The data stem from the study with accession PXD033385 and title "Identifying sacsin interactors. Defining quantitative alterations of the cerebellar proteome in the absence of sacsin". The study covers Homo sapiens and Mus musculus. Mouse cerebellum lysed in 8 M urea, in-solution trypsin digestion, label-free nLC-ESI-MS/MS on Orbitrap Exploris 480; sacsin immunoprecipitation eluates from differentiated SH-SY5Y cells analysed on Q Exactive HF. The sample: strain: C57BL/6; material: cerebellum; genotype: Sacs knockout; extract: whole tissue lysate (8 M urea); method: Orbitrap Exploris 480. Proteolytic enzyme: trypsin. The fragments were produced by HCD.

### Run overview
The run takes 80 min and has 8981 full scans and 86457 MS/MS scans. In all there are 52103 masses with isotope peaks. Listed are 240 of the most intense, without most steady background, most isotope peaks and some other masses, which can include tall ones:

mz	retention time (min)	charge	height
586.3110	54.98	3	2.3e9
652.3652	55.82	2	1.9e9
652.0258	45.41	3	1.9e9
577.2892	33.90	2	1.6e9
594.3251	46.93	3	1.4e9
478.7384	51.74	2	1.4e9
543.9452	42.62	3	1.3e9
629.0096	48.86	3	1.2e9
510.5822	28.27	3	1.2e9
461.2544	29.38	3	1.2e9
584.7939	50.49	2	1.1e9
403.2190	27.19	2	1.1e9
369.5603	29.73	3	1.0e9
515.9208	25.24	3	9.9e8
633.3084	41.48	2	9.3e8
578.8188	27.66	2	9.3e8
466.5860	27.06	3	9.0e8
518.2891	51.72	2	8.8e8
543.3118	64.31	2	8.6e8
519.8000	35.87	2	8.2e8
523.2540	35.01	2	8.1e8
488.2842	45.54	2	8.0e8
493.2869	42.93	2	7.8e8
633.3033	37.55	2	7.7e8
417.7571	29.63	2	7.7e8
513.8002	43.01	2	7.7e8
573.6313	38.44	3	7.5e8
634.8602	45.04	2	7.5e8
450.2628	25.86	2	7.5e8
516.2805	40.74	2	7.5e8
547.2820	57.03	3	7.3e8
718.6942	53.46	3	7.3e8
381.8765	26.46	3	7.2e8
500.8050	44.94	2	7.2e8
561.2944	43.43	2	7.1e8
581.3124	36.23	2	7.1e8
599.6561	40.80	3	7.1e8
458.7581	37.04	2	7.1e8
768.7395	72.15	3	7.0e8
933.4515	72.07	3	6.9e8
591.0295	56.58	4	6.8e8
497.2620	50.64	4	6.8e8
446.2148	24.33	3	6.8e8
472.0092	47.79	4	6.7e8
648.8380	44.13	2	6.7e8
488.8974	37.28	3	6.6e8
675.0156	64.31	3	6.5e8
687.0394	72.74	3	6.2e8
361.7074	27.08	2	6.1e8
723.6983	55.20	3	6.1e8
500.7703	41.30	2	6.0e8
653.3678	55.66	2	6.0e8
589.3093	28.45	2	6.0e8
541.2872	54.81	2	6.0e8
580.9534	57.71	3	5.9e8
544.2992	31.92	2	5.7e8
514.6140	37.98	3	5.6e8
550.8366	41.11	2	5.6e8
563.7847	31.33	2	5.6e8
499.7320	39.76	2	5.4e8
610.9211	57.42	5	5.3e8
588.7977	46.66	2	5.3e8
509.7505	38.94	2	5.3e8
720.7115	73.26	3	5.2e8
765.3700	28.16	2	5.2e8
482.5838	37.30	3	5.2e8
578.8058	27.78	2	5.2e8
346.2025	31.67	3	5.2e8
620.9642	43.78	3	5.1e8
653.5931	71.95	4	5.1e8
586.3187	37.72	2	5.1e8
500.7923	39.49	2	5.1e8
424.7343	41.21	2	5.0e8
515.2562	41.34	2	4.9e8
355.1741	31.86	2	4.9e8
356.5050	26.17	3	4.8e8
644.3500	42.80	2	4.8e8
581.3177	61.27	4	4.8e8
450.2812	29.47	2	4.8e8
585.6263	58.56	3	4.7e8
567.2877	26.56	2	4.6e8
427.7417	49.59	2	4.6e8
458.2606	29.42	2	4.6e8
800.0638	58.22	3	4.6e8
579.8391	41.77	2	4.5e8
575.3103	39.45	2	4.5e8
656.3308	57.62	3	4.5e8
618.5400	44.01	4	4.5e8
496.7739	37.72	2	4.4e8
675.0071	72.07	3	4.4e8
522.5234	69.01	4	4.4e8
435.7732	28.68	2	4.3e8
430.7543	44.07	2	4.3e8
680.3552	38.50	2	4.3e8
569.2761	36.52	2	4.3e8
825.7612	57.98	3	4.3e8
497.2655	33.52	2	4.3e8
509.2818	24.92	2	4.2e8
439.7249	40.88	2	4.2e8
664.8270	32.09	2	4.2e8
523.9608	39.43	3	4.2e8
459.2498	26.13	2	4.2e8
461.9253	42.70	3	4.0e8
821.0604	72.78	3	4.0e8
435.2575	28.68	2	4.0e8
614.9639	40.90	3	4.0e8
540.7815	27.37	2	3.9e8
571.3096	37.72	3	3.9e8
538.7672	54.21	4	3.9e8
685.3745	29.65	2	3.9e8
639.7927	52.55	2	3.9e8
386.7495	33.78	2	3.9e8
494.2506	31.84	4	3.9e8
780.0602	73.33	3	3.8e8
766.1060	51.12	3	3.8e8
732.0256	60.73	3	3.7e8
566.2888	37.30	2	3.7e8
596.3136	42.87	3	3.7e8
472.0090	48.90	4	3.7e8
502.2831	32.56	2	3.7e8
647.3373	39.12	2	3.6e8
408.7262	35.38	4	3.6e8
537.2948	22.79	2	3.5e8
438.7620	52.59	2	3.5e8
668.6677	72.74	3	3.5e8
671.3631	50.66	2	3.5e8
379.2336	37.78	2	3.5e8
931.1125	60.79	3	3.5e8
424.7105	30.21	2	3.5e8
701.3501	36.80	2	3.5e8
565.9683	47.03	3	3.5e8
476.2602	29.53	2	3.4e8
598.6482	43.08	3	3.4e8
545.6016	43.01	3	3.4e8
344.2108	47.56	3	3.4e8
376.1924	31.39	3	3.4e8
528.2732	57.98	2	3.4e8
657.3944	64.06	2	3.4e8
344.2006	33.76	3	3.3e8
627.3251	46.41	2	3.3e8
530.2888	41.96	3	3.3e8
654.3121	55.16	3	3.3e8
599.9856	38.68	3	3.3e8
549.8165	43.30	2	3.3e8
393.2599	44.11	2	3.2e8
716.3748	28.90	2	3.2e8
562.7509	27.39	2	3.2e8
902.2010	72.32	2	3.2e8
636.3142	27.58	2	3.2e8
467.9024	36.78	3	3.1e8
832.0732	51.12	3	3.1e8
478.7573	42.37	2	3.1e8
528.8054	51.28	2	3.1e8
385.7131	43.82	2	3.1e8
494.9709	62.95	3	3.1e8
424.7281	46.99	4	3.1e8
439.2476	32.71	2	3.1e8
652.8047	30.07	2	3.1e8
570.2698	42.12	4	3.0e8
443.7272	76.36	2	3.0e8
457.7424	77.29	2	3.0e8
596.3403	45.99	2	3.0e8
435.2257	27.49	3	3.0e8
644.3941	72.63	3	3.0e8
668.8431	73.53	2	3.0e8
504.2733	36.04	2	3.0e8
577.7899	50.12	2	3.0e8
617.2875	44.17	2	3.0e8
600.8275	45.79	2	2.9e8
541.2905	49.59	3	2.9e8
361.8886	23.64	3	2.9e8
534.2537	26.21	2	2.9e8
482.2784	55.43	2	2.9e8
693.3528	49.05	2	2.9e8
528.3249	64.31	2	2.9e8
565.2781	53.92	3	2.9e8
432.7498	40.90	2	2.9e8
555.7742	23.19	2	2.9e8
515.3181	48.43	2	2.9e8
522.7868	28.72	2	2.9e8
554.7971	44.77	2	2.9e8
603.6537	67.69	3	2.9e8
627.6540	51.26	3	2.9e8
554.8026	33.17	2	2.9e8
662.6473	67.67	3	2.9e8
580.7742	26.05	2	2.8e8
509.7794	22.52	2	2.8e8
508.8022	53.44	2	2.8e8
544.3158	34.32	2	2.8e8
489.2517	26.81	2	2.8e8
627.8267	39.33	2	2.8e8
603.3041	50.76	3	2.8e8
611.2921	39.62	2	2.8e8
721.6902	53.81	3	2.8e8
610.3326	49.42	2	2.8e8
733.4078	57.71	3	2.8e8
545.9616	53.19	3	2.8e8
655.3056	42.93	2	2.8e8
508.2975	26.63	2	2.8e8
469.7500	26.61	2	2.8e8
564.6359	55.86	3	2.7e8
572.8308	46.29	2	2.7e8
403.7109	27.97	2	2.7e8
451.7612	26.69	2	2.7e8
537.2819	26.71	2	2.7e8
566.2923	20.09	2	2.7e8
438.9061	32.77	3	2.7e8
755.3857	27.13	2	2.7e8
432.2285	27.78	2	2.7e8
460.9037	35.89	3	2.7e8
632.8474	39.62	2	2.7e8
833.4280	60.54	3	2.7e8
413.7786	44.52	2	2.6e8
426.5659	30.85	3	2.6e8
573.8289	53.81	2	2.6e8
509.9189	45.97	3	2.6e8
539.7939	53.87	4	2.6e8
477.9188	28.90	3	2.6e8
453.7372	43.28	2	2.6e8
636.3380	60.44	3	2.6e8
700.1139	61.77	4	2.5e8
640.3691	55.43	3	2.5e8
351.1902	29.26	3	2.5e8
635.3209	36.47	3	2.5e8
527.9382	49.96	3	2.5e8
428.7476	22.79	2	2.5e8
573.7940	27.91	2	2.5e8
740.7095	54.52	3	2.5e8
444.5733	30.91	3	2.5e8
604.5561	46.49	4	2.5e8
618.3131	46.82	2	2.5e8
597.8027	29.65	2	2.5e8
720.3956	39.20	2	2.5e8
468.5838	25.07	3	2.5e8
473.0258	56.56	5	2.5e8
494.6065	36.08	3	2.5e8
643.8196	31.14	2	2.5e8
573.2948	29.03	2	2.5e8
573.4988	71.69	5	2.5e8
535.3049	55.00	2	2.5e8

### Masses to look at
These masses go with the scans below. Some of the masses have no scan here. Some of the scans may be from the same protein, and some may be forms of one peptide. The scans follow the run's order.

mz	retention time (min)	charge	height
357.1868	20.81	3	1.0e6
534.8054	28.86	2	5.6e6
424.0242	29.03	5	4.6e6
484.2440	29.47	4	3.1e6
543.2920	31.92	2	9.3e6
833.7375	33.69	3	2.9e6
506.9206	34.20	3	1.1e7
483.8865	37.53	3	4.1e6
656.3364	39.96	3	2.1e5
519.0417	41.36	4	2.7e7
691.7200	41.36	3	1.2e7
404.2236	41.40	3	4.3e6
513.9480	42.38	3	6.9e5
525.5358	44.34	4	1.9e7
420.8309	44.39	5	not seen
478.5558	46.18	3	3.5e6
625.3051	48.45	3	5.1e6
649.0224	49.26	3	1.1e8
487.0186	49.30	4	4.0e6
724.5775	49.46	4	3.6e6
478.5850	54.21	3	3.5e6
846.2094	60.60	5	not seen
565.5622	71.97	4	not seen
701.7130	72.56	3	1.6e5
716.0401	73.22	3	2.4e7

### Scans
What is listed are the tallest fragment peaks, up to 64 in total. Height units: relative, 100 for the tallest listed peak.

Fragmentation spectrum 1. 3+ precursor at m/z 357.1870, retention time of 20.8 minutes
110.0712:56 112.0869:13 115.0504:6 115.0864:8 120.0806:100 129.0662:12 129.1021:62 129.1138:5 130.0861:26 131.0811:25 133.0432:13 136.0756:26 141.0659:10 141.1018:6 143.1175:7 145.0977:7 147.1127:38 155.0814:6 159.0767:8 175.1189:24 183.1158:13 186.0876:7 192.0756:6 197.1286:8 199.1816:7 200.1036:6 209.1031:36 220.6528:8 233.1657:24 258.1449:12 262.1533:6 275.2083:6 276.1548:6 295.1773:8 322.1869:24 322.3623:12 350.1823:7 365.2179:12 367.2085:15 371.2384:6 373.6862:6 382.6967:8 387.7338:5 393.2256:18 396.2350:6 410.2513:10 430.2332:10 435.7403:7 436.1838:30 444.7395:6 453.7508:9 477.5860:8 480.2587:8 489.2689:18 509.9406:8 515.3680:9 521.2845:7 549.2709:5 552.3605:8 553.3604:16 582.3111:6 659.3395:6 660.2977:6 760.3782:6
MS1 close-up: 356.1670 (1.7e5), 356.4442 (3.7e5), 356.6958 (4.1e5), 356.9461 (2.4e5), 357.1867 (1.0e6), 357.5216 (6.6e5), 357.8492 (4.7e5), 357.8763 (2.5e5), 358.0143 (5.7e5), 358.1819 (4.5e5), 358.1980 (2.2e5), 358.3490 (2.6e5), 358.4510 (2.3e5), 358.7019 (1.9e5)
Sequences that fit:
1. AHIAQLC(cam)EK | 0.99
Peak annotations: 110.0712 is H immonium; 129.1021 is y1-H2O; 130.0861 is y1-NH3; 133.0432 is C(cam) immonium; 147.1127 is y1; 209.1031 is b2; 258.1449 is y2-H2O; 276.1548 is y2; 322.1869 is b3; 393.2256 is b4; 436.1838 is y3; 521.2845 is b5; 549.2709 is y4; 660.2977 is y5-NH3

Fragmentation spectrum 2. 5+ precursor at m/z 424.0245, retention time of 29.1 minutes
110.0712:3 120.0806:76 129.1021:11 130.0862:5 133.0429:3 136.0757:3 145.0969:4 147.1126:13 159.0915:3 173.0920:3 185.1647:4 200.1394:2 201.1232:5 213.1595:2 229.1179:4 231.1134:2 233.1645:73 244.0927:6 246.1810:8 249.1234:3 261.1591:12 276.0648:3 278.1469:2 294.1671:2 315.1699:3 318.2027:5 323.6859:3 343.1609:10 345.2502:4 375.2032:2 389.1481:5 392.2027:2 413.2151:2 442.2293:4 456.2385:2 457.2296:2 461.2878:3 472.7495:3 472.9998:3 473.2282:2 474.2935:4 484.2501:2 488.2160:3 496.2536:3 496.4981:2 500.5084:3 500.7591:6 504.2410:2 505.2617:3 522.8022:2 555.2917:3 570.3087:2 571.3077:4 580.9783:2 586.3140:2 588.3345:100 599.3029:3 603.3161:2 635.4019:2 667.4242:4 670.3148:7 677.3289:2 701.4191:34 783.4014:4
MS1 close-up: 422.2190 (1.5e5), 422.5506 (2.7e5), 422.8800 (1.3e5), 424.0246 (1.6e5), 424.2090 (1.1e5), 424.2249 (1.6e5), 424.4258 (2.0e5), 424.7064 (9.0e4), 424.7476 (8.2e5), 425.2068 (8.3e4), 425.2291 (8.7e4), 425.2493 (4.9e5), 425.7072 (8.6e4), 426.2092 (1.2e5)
Sequences that fit: unknown

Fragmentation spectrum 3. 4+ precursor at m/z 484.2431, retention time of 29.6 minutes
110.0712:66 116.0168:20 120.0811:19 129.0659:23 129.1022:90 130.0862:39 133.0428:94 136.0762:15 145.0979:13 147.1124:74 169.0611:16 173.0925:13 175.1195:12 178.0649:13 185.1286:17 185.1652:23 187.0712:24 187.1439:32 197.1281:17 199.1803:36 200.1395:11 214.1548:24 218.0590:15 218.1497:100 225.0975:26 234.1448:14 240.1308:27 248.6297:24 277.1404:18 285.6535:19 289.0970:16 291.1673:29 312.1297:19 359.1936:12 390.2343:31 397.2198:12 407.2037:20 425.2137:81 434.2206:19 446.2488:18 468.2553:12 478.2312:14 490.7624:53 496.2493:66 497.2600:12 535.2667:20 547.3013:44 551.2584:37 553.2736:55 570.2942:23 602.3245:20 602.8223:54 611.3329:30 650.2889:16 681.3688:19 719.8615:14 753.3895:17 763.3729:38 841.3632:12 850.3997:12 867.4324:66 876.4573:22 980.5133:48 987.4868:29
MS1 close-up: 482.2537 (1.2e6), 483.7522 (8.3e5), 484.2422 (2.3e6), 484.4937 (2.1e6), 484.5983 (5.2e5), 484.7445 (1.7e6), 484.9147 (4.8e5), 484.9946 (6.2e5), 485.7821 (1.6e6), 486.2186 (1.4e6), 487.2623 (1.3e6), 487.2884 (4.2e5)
Sequences that fit:
1. HSSLAGC(cam)QIINYRTDAK | 0.99
Peak annotations: 110.0712 is H immonium; 129.0659 is internal AG; 129.1022 is y1-H2O; 130.0862 is y1-NH3; 133.0428 is C(cam) immonium; 136.0762 is Y immonium; 147.1124 is y1; 185.1286 is internal LA; 187.0712 is internal DA; 200.1395 is y2-H2O; 218.0590 is internal GC(cam); 218.1497 is y2; 225.0975 is b2; 248.6297 is b5^2+; 277.1404 is b6^2+; 289.0970 is internal C(cam)Q; 312.1297 is b3; 359.1936 is internal SSLA; 397.2198 is a4; 407.2037 is b4-H2O; 425.2137 is b4; 434.2206 is y4; 468.2553 is a5; 490.7624 is y8^2+; 496.2493 is b5; 535.2667 is b6-H2O; 547.3013 is y9^2+; 553.2736 is b6; 602.3245 is y10-H2O^2+; 602.8223 is y10-NH3^2+; 611.3329 is y10^2+; 719.8615 is y12^2+; 753.3895 is y6; 841.3632 is b8; 850.3997 is y7-NH3; 867.4324 is y7; 980.5133 is y8

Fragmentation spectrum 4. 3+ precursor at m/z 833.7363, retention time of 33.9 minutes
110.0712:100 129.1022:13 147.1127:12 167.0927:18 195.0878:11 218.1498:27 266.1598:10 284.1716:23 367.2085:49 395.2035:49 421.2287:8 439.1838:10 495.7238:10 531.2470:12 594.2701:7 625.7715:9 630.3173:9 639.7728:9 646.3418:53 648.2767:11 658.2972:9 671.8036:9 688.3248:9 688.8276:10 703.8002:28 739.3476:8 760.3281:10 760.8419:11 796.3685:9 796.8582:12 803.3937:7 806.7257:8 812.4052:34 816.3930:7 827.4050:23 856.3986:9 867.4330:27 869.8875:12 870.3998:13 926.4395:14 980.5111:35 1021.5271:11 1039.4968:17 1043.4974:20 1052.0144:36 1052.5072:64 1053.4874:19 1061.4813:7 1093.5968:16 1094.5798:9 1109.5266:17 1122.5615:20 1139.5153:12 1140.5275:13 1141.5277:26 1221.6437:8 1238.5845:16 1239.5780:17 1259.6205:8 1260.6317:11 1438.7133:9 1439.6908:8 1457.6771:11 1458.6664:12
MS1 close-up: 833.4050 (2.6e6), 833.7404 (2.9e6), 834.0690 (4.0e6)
Relative to scan 3, the neutral mass is about 565.24 Da heavier. The peaks in common include that scan's y1, y2, y7 and y8. Shifted by that mass, divided by the ion's charge: scan 3's b5 to 1061.4813 (b9 here), b5^2+ to 531.2470 (b9^2+ here).
Sequences that fit:
1. M(ox)FDRHSSLAGC(cam)QIINYRTDAK | 0.99
Peak annotations: 110.0712 is H immonium; 129.1022 is y1-H2O; 147.1127 is y1; 167.0927 is y3^2+; 218.1498 is y2; 439.1838 is b7^2+; 495.7238 is b8^2+; 531.2470 is b9^2+; 639.7728 is b11^2+; 703.8002 is b12^2+; 803.3937 is y14-NH3^2+; 812.4052 is precursor-CH4SO^3+; 867.4330 is y7; 980.5111 is y8; 1061.4813 is b9; 1093.5968 is y9; 1141.5277 is b19^2+; 1221.6437 is y10; 1438.7133 is y12

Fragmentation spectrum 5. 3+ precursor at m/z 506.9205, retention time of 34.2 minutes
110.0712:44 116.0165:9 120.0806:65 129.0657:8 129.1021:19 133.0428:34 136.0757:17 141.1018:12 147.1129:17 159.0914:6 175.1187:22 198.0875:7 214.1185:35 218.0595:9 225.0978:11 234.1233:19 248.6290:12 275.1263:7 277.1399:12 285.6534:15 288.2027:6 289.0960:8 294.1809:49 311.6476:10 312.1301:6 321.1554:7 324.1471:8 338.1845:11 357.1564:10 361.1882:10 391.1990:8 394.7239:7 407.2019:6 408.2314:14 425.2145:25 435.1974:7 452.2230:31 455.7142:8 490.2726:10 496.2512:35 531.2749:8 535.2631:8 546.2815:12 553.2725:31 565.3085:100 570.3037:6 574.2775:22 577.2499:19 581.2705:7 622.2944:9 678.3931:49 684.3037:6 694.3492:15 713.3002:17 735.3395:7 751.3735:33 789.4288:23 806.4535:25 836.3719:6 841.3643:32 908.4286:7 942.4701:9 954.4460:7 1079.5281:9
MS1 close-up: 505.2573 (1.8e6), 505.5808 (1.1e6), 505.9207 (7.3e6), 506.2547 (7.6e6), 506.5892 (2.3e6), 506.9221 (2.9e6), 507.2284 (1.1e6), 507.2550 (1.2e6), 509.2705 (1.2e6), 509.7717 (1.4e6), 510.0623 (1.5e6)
Relative to scan 3, the neutral mass is about 415.20 Da lighter. The peaks in common include scan 3's b2, b3, b4, b5, b5^2+, b6, b6^2+ and b8. Shifted by that mass: that scan's y6 to 338.1845 (y2 here), y7 to 452.2230 (y3 here), y8 to 565.3085 (y4 here).
Sequences that fit:
1. HSSLAGC(cam)QIINYR | 0.99
Peak annotations: 110.0712 is H immonium; 129.0657 is internal AG; 133.0428 is C(cam) immonium; 136.0757 is Y immonium; 175.1187 is y1; 218.0595 is internal GC(cam); 225.0978 is b2; 248.6290 is b5^2+; 277.1399 is b6^2+; 289.0960 is internal C(cam)Q; 312.1301 is b3; 321.1554 is y2-NH3; 338.1845 is y2; 357.1564 is b7^2+; 391.1990 is internal INY; 407.2019 is b4-H2O; 425.2145 is b4; 435.1974 is y3-NH3; 452.2230 is y3; 496.2512 is b5; 535.2631 is b6-H2O; 553.2725 is b6; 565.3085 is y4; 678.3931 is y5; 713.3002 is b7; 789.4288 is y6-NH3; 806.4535 is y6; 841.3643 is b8; 954.4460 is b9

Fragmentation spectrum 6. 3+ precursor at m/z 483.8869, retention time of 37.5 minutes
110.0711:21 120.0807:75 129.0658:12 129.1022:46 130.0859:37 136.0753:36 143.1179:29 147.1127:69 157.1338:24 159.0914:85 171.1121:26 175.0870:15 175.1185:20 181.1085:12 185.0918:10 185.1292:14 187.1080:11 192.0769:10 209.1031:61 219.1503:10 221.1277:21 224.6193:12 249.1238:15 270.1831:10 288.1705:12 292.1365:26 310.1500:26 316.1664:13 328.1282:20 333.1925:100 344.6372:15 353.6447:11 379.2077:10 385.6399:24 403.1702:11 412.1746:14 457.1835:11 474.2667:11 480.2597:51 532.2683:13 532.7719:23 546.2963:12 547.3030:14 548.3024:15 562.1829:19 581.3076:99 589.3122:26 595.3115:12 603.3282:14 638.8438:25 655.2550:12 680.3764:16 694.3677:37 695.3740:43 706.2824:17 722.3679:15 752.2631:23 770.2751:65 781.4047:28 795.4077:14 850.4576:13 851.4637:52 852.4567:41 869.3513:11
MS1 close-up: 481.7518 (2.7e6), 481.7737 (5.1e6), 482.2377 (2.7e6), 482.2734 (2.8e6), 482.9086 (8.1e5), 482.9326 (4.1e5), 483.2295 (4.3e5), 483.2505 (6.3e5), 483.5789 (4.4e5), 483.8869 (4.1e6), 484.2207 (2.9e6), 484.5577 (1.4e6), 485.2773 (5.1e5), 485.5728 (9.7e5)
Sequences that fit:
1. AHTM(ox)T(-h2o)DDVTFWK | 0.65
2. AHTM(ox)TD(-h2o)DVTFWK | 0.20
3. none of these | 0.15
Peak annotations, assuming the first: 110.0711 is H immonium; 120.0807 is F immonium; 129.1022 is y1-H2O; 130.0859 is y1-NH3; 147.1127 is y1; 159.0914 is W immonium; 181.1085 is a2; 209.1031 is b2; 221.1277 is internal TF-CO; 249.1238 is internal TF; 292.1365 is b3-H2O; 310.1500 is b3; 316.1664 is y2-NH3; 328.1282 is b6^2+; 333.1925 is y2; 385.6399 is b7^2+; 457.1835 is b4; 480.2597 is y3; 581.3076 is y4; 655.2550 is b6; 680.3764 is y5; 706.2824 is b7-CH4SO; 752.2631 is b7-H2O; 770.2751 is b7; 795.4077 is y6; 869.3513 is b8

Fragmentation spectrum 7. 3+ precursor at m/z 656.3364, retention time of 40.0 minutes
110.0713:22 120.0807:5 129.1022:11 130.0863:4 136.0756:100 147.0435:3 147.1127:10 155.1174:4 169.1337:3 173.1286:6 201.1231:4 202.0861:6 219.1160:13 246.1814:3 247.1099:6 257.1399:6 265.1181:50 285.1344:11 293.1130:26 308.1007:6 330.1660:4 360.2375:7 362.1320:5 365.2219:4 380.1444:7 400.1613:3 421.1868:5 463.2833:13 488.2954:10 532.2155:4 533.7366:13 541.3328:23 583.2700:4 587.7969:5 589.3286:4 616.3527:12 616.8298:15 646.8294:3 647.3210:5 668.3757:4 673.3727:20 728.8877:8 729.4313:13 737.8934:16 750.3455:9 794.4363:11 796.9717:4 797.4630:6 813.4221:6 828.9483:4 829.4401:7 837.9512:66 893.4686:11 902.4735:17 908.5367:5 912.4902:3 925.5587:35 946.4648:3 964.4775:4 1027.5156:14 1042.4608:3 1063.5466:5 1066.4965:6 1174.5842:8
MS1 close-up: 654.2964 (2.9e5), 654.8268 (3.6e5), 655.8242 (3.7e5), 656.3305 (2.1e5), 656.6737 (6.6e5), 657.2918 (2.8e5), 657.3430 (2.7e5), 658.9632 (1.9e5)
Sequences that fit:
1. YESLELC(triox)RPVLQQGRK | 0.90
Peak annotations: 129.1022 is y1-H2O; 130.0863 is y1-NH3; 136.0756 is Y immonium; 147.1127 is y1; 173.1286 is internal SL-CO; 201.1231 is internal SL; 265.1181 is a2; 293.1130 is b2; 308.1007 is internal C(triox)R; 330.1660 is internal ESL; 360.2375 is y3; 362.1320 is b3-H2O; 365.2219 is y6^2+; 380.1444 is b3; 421.1868 is internal LC(triox)R; 463.2833 is y8^2+; 488.2954 is y4; 541.3328 is y9^2+; 616.3527 is y5; 616.8298 is y10^2+; 673.3727 is y11^2+; 728.8877 is y12-H2O^2+; 729.4313 is y6; 737.8934 is y12^2+; 794.4363 is y13^2+; 828.9483 is y14-H2O^2+; 829.4401 is y14-NH3^2+; 837.9512 is y14^2+; 893.4686 is y15-H2O^2+; 902.4735 is y15^2+; 908.5367 is y8-NH3; 925.5587 is y8; 1042.4608 is b8

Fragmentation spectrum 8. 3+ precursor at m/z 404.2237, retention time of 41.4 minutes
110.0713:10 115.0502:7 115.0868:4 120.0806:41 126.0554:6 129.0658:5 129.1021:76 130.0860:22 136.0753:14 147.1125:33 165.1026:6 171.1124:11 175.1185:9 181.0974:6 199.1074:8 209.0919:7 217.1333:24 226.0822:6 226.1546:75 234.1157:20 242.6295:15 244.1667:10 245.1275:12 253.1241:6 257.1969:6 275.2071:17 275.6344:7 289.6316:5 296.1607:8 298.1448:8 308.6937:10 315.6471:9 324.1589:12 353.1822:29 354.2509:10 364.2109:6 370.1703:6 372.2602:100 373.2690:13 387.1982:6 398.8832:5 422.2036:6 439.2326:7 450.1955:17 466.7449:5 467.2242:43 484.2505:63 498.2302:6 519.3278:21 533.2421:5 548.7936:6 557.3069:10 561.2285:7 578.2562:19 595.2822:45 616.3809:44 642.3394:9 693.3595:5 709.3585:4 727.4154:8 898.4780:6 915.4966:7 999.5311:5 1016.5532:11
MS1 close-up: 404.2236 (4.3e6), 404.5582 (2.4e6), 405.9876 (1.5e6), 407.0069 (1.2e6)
Sequences that fit:
1. PPTGNQPFPKK | 0.99
Peak annotations: 120.0806 is F immonium; 129.1021 is y1-H2O; 130.0860 is y1-NH3; 147.1125 is y1; 171.1124 is internal PT-CO; 181.0974 is internal PT-H2O; 199.1074 is internal PT; 217.1333 is internal PF-CO; 226.1546 is internal PK; 245.1275 is internal PF; 257.1969 is y2-H2O; 275.2071 is y2; 296.1607 is b3; 308.6937 is y5^2+; 353.1822 is b4; 354.2509 is y3-H2O; 364.2109 is y6-NH3^2+; 370.1703 is internal PTGN; 372.2602 is y3; 439.2326 is a5; 450.1955 is b5-NH3; 467.2242 is b5; 498.2302 is internal PTGNQ; 519.3278 is y4; 548.7936 is y10-NH3^2+; 557.3069 is y10^2+; 578.2562 is b6-NH3; 595.2822 is b6; 616.3809 is y5; 727.4154 is y6-NH3; 898.4780 is y8-NH3; 915.4966 is y8; 999.5311 is y9-NH3; 1016.5532 is y9

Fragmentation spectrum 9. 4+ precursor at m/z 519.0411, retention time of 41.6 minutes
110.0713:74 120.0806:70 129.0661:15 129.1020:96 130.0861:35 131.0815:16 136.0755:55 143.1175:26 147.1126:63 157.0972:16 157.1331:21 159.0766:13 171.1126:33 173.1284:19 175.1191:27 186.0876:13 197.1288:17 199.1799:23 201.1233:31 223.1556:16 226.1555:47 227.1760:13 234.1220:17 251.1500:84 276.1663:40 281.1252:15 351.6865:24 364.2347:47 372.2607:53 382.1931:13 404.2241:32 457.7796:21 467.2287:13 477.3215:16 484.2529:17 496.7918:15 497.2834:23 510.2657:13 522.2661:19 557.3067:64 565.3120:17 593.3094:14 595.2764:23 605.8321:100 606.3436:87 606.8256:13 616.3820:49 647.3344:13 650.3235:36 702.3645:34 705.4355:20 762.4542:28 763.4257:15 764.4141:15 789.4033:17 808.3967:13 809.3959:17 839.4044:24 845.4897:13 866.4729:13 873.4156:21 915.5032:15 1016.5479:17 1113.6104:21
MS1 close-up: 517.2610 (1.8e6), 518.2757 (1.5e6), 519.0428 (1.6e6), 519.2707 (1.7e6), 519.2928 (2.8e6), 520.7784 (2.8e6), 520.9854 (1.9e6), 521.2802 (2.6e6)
Compared with scan 8, the neutral mass is about 862.49 Da heavier. The peaks in common include scan 8's y1, y3, y5, y8, y9 and y10^2+.
Sequences that fit:
1. LHIIEVGTPPTGNQPFPKK | 0.99
Peak annotations: 110.0713 is H immonium; 120.0806 is F immonium; 129.1020 is y1-H2O; 130.0861 is y1-NH3; 131.0815 is internal GT-CO; 147.1126 is y1; 157.0972 is internal VG; 159.0766 is internal GT; 199.1799 is internal II-CO; 223.1556 is a2; 226.1555 is internal PK; 227.1760 is internal II; 251.1500 is b2; 364.2347 is b3; 372.2607 is y3; 404.2241 is y11^3+; 467.2287 is internal PPTGN; 477.3215 is b4; 557.3067 is y10^2+; 605.8321 is y11^2+; 616.3820 is y5; 705.4355 is b6; 762.4542 is b7; 845.4897 is b8-H2O; 915.5032 is y8; 1016.5479 is y9; 1113.6104 is y10

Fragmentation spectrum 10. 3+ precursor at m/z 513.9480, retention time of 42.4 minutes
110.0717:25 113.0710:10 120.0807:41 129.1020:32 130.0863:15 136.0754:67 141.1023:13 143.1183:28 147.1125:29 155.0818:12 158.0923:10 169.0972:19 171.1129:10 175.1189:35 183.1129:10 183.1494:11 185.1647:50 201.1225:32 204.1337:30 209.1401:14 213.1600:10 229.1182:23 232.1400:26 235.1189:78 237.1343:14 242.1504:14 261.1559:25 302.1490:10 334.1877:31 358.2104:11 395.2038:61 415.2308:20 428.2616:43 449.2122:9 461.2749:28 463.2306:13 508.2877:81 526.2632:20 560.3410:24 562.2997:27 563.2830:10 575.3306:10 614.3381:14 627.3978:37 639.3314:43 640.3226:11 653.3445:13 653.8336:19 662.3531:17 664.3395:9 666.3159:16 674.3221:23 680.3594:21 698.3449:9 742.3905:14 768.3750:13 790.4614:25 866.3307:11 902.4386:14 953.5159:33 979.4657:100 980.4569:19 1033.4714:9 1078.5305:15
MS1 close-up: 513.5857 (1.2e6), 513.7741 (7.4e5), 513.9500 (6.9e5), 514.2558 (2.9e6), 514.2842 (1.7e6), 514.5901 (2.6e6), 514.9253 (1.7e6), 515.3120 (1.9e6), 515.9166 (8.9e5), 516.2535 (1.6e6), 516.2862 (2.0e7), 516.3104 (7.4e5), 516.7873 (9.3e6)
Sequences that fit:
1. VIGMSVYYPQVRK | 0.90
Peak annotations: 129.1020 is y1-H2O; 130.0863 is y1-NH3; 136.0754 is Y immonium; 147.1125 is y1; 185.1647 is a2; 213.1600 is b2; 627.3978 is y5; 664.3395 is y11^2+; 790.4614 is y6; 953.5159 is y7

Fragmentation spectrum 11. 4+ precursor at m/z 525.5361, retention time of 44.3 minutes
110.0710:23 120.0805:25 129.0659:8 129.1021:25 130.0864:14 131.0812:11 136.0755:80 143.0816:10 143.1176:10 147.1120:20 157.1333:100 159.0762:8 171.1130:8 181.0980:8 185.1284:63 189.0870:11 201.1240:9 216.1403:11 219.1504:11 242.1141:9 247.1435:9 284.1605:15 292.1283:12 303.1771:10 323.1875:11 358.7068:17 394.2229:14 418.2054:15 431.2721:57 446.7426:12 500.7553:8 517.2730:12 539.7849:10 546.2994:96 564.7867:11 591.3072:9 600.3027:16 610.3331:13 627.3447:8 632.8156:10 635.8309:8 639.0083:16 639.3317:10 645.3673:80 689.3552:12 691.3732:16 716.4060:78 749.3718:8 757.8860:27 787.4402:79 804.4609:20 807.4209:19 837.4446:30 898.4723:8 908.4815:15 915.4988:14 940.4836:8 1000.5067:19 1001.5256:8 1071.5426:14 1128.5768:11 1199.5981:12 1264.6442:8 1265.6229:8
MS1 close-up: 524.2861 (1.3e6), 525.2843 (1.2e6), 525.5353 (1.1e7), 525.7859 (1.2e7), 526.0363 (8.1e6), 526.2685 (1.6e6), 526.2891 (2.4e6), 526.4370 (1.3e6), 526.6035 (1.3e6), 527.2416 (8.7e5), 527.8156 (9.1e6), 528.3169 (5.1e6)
Sequences that fit:
1. LASTLVHLGEYQAAVDGARK | 0.99
Peak annotations: 110.0710 is H immonium; 129.0659 is internal GA; 129.1021 is y1-H2O; 130.0864 is y1-NH3; 131.0812 is internal AS-CO; 136.0755 is Y immonium; 143.0816 is internal AA; 143.1176 is internal LG-CO; 147.1120 is y1; 157.1333 is a2; 159.0762 is internal AS; 171.1130 is internal LG; 185.1284 is b2; 189.0870 is internal ST; 216.1403 is y4^2+; 292.1283 is internal YQ; 323.1875 is y6^2+; 358.7068 is y7^2+; 394.2229 is y8^2+; 431.2721 is y4; 539.7849 is y10^2+; 546.2994 is y5; 632.8156 is y12^2+; 639.0083 is y18^3+; 645.3673 is y6; 689.3552 is y13^2+; 716.4060 is y7; 749.3718 is y14-NH3^2+; 757.8860 is y14^2+; 787.4402 is y8; 807.4209 is y15^2+; 898.4723 is y9-NH3; 915.4988 is y9; 1264.6442 is y12

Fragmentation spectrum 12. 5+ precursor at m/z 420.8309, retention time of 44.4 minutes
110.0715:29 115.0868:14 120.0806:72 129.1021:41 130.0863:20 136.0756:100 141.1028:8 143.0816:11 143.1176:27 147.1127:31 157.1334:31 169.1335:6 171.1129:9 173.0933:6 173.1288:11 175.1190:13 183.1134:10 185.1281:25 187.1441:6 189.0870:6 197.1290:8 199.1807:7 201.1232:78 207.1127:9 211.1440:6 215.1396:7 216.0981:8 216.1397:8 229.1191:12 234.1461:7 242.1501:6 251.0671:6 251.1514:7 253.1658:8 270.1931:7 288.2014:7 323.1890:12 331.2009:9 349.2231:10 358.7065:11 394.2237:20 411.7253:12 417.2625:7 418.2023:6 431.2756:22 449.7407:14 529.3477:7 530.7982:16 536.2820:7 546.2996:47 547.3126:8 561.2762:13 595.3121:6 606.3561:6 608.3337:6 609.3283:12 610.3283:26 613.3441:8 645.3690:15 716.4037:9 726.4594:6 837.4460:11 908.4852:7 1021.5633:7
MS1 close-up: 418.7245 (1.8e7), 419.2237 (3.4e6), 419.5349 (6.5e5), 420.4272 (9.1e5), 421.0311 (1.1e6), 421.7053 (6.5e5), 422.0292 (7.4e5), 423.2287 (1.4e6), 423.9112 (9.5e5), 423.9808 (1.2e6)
Sequences that fit:
1. LASTLVHLGEYQAAVDGARK at M+1 | 0.90
Peak annotations: 110.0715 is H immonium; 115.0868 is internal AA-CO; 129.1021 is y1-H2O; 130.0863 is y1-NH3; 136.0756 is Y immonium; 143.0816 is internal AA; 143.1176 is internal LG-CO; 147.1127 is y1; 157.1334 is a2; 171.1129 is internal LG; 185.1281 is b2; 187.1441 is internal TL-CO; 189.0870 is internal ST; 197.1290 is internal TL-H2O; 215.1396 is internal TL; 216.1397 is y4^2+; 242.1501 is internal AAV; 251.1514 is internal HL; 323.1890 is y6^2+; 358.7065 is y7^2+; 394.2237 is y8^2+; 431.2756 is y4; 449.7407 is y9-NH3^2+; 546.2996 is y5; 645.3690 is y6; 716.4037 is y7; 1021.5633 is b10

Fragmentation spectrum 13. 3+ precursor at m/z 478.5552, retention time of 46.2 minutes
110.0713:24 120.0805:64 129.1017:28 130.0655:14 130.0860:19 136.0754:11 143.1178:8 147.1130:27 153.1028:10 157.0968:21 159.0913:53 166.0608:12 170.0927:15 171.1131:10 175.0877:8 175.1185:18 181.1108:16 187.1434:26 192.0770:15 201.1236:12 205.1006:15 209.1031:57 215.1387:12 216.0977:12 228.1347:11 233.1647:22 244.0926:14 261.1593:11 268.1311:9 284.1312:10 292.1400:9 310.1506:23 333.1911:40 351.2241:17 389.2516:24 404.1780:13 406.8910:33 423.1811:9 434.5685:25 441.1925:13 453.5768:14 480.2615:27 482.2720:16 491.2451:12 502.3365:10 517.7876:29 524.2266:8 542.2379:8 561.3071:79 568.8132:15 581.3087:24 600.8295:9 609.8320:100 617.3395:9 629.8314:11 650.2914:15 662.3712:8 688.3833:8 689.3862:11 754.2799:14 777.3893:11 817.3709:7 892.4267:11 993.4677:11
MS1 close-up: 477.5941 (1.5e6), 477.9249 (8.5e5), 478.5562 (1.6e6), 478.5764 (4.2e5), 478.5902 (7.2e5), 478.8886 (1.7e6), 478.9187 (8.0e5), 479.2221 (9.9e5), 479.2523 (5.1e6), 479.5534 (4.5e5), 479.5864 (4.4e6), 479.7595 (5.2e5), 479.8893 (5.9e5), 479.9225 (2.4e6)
Sequences that fit:
1. AHTMTDD(-h2o)VTFWK | 0.65
2. AHTMTD(-h2o)DVTFWK | 0.15
3. none of these | 0.20
Peak annotations, assuming the first: 110.0713 is H immonium; 120.0805 is F immonium; 129.1017 is y1-H2O; 130.0860 is y1-NH3; 147.1130 is y1; 159.0913 is W immonium; 181.1108 is a2; 209.1031 is b2; 292.1400 is b3-H2O; 310.1506 is b3; 333.1911 is y2; 423.1811 is b4-H2O; 441.1925 is b4; 480.2615 is y3; 524.2266 is b5-H2O; 542.2379 is b5; 581.3087 is y4; 662.3712 is y5-H2O; 754.2799 is b7; 777.3893 is y6; 892.4267 is y7; 993.4677 is y8

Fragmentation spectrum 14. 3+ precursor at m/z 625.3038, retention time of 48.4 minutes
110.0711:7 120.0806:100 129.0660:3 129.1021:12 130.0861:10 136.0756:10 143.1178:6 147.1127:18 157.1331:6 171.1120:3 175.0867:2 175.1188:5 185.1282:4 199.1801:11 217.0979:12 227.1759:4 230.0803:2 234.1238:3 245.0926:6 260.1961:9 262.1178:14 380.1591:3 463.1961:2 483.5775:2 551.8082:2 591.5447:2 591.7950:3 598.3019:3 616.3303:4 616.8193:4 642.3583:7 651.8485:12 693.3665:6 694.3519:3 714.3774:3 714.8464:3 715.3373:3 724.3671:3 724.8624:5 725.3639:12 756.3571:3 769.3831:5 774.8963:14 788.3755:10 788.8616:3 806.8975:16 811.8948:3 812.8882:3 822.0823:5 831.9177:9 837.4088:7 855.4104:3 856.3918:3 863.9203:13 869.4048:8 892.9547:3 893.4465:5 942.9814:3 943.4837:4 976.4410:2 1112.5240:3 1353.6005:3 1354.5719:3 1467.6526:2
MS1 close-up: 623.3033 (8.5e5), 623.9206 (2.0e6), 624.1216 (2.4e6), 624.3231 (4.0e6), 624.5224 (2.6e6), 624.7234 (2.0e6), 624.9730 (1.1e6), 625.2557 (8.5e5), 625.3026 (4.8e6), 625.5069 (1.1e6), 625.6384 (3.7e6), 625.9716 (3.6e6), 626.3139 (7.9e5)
Sequences that fit:
1. FNYM(ox)AEREDELSLIK | 0.99
Peak annotations: 120.0806 is F immonium; 129.1021 is y1-H2O; 130.0861 is y1-NH3; 136.0756 is Y immonium; 147.1127 is y1; 199.1801 is internal LI-CO; 227.1759 is internal LI; 234.1238 is a2; 245.0926 is b2-NH3; 260.1961 is y2; 262.1178 is b2; 551.8082 is y9^2+; 616.3303 is y10^2+; 651.8485 is y11^2+; 693.3665 is y12-CH4SO^2+; 725.3639 is y12^2+; 774.8963 is y13-CH4SO^2+; 806.8975 is y13^2+; 831.9177 is y14-CH4SO^2+; 863.9203 is y14^2+

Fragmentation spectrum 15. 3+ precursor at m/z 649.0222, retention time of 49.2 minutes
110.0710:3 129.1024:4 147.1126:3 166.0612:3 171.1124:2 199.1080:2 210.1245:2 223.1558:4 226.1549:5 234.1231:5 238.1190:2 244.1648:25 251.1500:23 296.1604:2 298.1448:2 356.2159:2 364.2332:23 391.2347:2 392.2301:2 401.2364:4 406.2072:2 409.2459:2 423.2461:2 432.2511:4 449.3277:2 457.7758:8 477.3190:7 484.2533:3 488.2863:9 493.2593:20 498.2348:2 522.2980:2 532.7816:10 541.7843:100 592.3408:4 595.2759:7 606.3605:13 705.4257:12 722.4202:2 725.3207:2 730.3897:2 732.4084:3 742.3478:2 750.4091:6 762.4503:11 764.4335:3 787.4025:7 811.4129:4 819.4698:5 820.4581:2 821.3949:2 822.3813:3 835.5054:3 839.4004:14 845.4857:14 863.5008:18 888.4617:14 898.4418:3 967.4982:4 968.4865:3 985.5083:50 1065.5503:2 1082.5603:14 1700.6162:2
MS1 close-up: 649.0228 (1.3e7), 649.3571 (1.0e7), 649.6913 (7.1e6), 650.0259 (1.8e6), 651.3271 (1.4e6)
Against scan 9, the neutral mass is about 128.09 Da lighter. Shared peaks include scan 9's b2, b3, b4, b6, b7 and y1. Moved by the same mass: scan 9's y3 to 244.1648 (y2 here), y5 to 488.2863 (y4 here), y8 to 787.4025 (y7 here), y9 to 888.4617 (y8 here), y10 to 985.5083 (y9 here).
Sequences that fit:
1. LHIIEVGTPPTGNQPFPK | 0.99
Peak annotations: 110.0710 is H immonium; 129.1024 is y1-H2O; 147.1126 is y1; 171.1124 is internal TP-CO; 199.1080 is internal TP; 223.1558 is a2; 226.1549 is y2-H2O; 244.1648 is y2; 251.1500 is b2; 296.1604 is internal TPP; 356.2159 is internal IIE; 364.2332 is b3; 391.2347 is y3; 423.2461 is b8-H2O^2+; 432.2511 is b8^2+; 477.3190 is b4; 484.2533 is y9-H2O^2+; 488.2863 is y4; 493.2593 is y9^2+; 532.7816 is y10-H2O^2+; 541.7843 is y10^2+; 606.3605 is b5; 705.4257 is b6; 730.3897 is y6; 762.4503 is b7; 787.4025 is y7; 835.5054 is a8; 845.4857 is b8-H2O; 863.5008 is b8; 888.4617 is y8; 967.4982 is y9-H2O; 968.4865 is y9-NH3; 985.5083 is y9; 1065.5503 is y10-NH3; 1082.5603 is y10

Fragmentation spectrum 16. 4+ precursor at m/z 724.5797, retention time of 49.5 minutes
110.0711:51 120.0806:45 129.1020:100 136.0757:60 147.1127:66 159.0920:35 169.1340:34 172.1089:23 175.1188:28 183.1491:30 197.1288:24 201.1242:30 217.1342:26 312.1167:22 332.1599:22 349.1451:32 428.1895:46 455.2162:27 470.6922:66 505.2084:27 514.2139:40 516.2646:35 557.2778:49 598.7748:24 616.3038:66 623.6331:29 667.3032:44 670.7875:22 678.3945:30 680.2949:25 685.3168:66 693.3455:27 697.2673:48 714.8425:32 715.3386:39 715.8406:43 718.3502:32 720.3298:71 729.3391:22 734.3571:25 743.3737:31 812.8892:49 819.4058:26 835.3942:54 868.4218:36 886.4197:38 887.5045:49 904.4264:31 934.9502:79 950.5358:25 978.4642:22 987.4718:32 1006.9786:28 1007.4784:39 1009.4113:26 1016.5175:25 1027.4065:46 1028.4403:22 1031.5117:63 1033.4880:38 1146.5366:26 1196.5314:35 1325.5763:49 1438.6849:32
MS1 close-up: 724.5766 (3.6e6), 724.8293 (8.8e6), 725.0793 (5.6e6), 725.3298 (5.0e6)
Sequences that fit:
1. RDHC(cam)QWGSPFSVIEYEC(cam)KPNETR | 0.99
Peak annotations: 110.0711 is H immonium; 120.0806 is F immonium; 136.0757 is Y immonium; 159.0920 is W immonium; 175.1188 is y1; 332.1599 is internal SPF; 349.1451 is b5^2+; 428.1895 is internal WGSP; 470.6922 is b7^2+; 505.2084 is b8-H2O^2+; 514.2139 is b8^2+; 598.7748 is y9^2+; 616.3038 is y5; 623.6331 is y15^3+; 670.7875 is b11-H2O^2+; 720.3298 is precursor-NH3^4+; 812.8892 is y13^2+; 886.4197 is y14^2+; 904.4264 is y7; 934.9502 is y15^2+; 978.4642 is y16^2+; 1006.9786 is y17^2+; 1007.4784 is y17^2+ isotope; 1009.4113 is b8-H2O; 1027.4065 is b8; 1033.4880 is y8; 1196.5314 is y9; 1325.5763 is y10; 1438.6849 is y11

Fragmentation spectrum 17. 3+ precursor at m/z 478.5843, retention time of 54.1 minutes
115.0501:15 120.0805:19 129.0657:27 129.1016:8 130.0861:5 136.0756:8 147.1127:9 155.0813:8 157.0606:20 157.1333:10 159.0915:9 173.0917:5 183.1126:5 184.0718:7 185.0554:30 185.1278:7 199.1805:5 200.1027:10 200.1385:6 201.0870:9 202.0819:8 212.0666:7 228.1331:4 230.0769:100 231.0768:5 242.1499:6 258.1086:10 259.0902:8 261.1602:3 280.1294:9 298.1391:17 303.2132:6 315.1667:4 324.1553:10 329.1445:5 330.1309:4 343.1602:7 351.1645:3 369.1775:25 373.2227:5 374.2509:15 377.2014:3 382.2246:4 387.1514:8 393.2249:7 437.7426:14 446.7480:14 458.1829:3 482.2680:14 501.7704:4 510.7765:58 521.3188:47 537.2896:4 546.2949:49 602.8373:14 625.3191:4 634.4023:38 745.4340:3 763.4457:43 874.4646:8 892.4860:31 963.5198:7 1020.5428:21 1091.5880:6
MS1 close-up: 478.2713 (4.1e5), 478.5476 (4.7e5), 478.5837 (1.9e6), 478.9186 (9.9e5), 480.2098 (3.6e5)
Sequences that fit:
1. NN(deam)LAGAEELFARK | 0.55
2. N(deam)NLAGAEELFARK | 0.45
Peak annotations, assuming the first: 120.0805 is F immonium; 129.0657 is internal AG; 129.1016 is y1-H2O; 130.0861 is y1-NH3; 147.1127 is y1; 157.1333 is internal LA-CO; 173.0917 is internal AE-CO; 185.1278 is internal LA; 200.1027 is internal AGA; 201.0870 is internal AE; 202.0819 is a2; 212.0666 is b2-H2O; 230.0769 is b2; 242.1499 is internal LAG; 258.1086 is internal GAE; 259.0902 is internal EE; 261.1602 is y4^2+; 303.2132 is y2; 315.1667 is a3; 329.1445 is internal AGAE; 330.1309 is internal AEE; 343.1602 is b3; 373.2227 is y6-H2O^2+; 374.2509 is y3; 382.2246 is y6^2+; 387.1514 is internal GAEE; 437.7426 is y7-H2O^2+; 446.7480 is y7^2+; 482.2680 is y8^2+; 501.7704 is y9-H2O^2+; 510.7765 is y9^2+; 521.3188 is y4; 537.2896 is y10-H2O^2+; 546.2949 is y10^2+; 602.8373 is y11^2+; 634.4023 is y5; 745.4340 is y6-H2O; 763.4457 is y6; 892.4860 is y7; 963.5198 is y8; 1020.5428 is y9; 1091.5880 is y10

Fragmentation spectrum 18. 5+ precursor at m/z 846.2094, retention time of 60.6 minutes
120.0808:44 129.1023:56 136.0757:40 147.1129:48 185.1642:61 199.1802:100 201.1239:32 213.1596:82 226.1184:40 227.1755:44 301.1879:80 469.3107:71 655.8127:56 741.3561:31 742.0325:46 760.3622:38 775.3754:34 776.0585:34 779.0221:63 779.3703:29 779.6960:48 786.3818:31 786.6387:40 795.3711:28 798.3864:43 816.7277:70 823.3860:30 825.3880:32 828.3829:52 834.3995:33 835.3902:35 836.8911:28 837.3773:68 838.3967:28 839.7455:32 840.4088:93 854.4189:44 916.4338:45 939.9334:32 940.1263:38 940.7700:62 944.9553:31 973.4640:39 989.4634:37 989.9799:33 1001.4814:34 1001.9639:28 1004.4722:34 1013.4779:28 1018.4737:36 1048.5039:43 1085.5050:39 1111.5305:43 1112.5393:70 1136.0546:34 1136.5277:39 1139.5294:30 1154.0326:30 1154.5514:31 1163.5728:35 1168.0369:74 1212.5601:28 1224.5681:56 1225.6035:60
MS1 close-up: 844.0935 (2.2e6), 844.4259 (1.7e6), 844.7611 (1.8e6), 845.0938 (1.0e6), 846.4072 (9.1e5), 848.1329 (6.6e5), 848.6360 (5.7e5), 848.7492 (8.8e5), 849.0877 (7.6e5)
Sequences that fit:
1. LLEM(diox)NLMHAPQVADAILGNQM(ox)FTHYDRAHIAQLC(cam)EK | 0.20
2. LLEMNLM(diox)HAPQVADAILGNQM(ox)FTHYDRAHIAQLC(cam)EK | 0.15
3. none of these | 0.65
Peak annotations, assuming the first: 120.0808 is F immonium; 129.1023 is y1-H2O; 136.0757 is Y immonium; 147.1129 is y1; 199.1802 is a2; 227.1755 is b2; 655.8127 is b11^2+; 779.0221 is y19^3+; 798.3864 is b14^2+; 816.7277 is y20^3+; 825.3880 is b15-NH3^2+; 854.4189 is y21^3+; 916.4338 is y23^3+; 940.1263 is y24^3+; 944.9553 is y15^2+; 1001.4814 is b26^3+; 1018.4737 is y16^2+; 1085.5050 is b9; 1139.5294 is y18^2+; 1168.0369 is y19^2+; 1224.5681 is y20^2+

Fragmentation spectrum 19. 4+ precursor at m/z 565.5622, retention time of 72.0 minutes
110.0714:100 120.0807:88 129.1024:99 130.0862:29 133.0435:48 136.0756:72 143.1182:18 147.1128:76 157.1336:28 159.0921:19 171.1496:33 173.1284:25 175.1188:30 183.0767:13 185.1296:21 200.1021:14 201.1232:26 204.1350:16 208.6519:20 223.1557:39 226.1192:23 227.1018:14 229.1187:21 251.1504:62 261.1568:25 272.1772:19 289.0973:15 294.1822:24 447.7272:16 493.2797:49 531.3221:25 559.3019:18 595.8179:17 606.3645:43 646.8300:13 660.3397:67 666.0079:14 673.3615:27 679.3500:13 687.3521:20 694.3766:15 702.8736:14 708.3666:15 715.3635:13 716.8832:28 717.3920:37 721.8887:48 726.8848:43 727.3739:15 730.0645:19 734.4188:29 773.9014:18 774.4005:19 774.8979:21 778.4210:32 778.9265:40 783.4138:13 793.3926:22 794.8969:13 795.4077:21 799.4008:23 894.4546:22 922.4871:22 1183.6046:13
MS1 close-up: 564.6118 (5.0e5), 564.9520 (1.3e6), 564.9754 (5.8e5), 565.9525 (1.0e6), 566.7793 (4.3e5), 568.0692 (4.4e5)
Sequences that fit:
1. AGLLQRALEHFTDLYDIKR | 0.90
Peak annotations: 110.0714 is H immonium; 120.0807 is F immonium; 136.0756 is Y immonium; 175.1188 is y1; 208.6519 is y3^2+; 531.3221 is y4; 673.3615 is y16^3+; 694.3766 is y5; 726.8848 is b13^2+; 730.0645 is y18^3+; 774.8979 is b14-NH3^2+; 783.4138 is b14^2+; 922.4871 is y7

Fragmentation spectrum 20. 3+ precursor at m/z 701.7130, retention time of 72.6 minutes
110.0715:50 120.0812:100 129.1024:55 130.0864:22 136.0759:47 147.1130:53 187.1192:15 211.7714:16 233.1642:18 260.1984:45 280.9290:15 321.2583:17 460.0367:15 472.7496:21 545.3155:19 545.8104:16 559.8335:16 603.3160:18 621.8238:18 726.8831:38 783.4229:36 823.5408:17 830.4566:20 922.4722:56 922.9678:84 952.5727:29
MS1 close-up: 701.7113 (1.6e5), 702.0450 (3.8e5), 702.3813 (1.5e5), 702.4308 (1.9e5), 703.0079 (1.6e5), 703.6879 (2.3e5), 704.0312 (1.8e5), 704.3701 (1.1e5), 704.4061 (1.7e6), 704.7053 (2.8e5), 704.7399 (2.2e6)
Sequences that fit:
1. AGLLQRALEHFTDLYDIK | 0.90
Peak annotations: 110.0715 is H immonium; 120.0812 is F immonium; 129.1024 is y1-H2O; 130.0864 is y1-NH3; 136.0759 is Y immonium; 147.1130 is y1; 260.1984 is y2; 545.3155 is b10^2+; 726.8831 is b13^2+; 783.4229 is b14^2+; 922.4722 is b16^2+; 922.9678 is y15-NH3^2+; 952.5727 is b9

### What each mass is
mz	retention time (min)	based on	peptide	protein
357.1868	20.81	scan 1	AHIAQLC(cam)EK	Cltc (or a close relative)
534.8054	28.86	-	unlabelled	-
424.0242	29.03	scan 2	unlabelled	-
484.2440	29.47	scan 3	HSSLAGC(cam)QIINYRTDAK	Cltc
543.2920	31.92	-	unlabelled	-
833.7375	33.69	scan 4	M(ox)FDRHSSLAGC(cam)QIINYRTDAK	Cltc
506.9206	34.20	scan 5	HSSLAGC(cam)QIINYR	Cltc
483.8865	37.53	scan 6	AHTM(ox)T(-h2o)DDVTFWK (site uncertain)	Cltc
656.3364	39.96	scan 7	YESLELC(triox)RPVLQQGRK	Cltc
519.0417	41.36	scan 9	LHIIEVGTPPTGNQPFPKK	Cltc
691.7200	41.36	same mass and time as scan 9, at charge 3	LHIIEVGTPPTGNQPFPKK	Cltc
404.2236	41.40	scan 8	PPTGNQPFPKK	Cltc
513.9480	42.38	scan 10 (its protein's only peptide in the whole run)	VIGMSVYYPQVRK	FRYL (rests on one peptide)
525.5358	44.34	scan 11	LASTLVHLGEYQAAVDGARK	Cltc
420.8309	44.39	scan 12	LASTLVHLGEYQAAVDGARK at M+1	Cltc
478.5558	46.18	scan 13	AHTMTDD(-h2o)VTFWK (site uncertain)	Cltc
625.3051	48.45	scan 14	FNYM(ox)AEREDELSLIK	Nck1
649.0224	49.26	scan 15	LHIIEVGTPPTGNQPFPK	Cltc
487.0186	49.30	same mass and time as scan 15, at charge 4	LHIIEVGTPPTGNQPFPK	Cltc
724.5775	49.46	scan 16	RDHC(cam)QWGSPFSVIEYEC(cam)KPNETR	Cnrip1
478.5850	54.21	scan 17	NN(deam)LAGAEELFARK (site uncertain)	Cltc
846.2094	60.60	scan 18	LLEM(diox)NLMHAPQVADAILGNQM(ox)FTHYDRAHIAQLC(cam)EK (only a guess)	Cltc, if the peptide is right
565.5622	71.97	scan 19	AGLLQRALEHFTDLYDIKR	Cltc
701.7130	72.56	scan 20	AGLLQRALEHFTDLYDIK	Cltc
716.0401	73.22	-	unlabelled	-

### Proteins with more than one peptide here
- Scans 1, 3, 4, 5, 6, 7, 8, 9, 11, 12, 13, 15, 17, 19 and 20: 13 peptides of Clathrin heavy chain 1 (Cltc, Q68FD5). These scans cover residues 101-112, 141-161, 228-246, 355-367, 430-445, 611-638 and 1227-1246 of its 1675 residues. 1 of the peptides could also come from a close relative. Scan 18 may belong here too.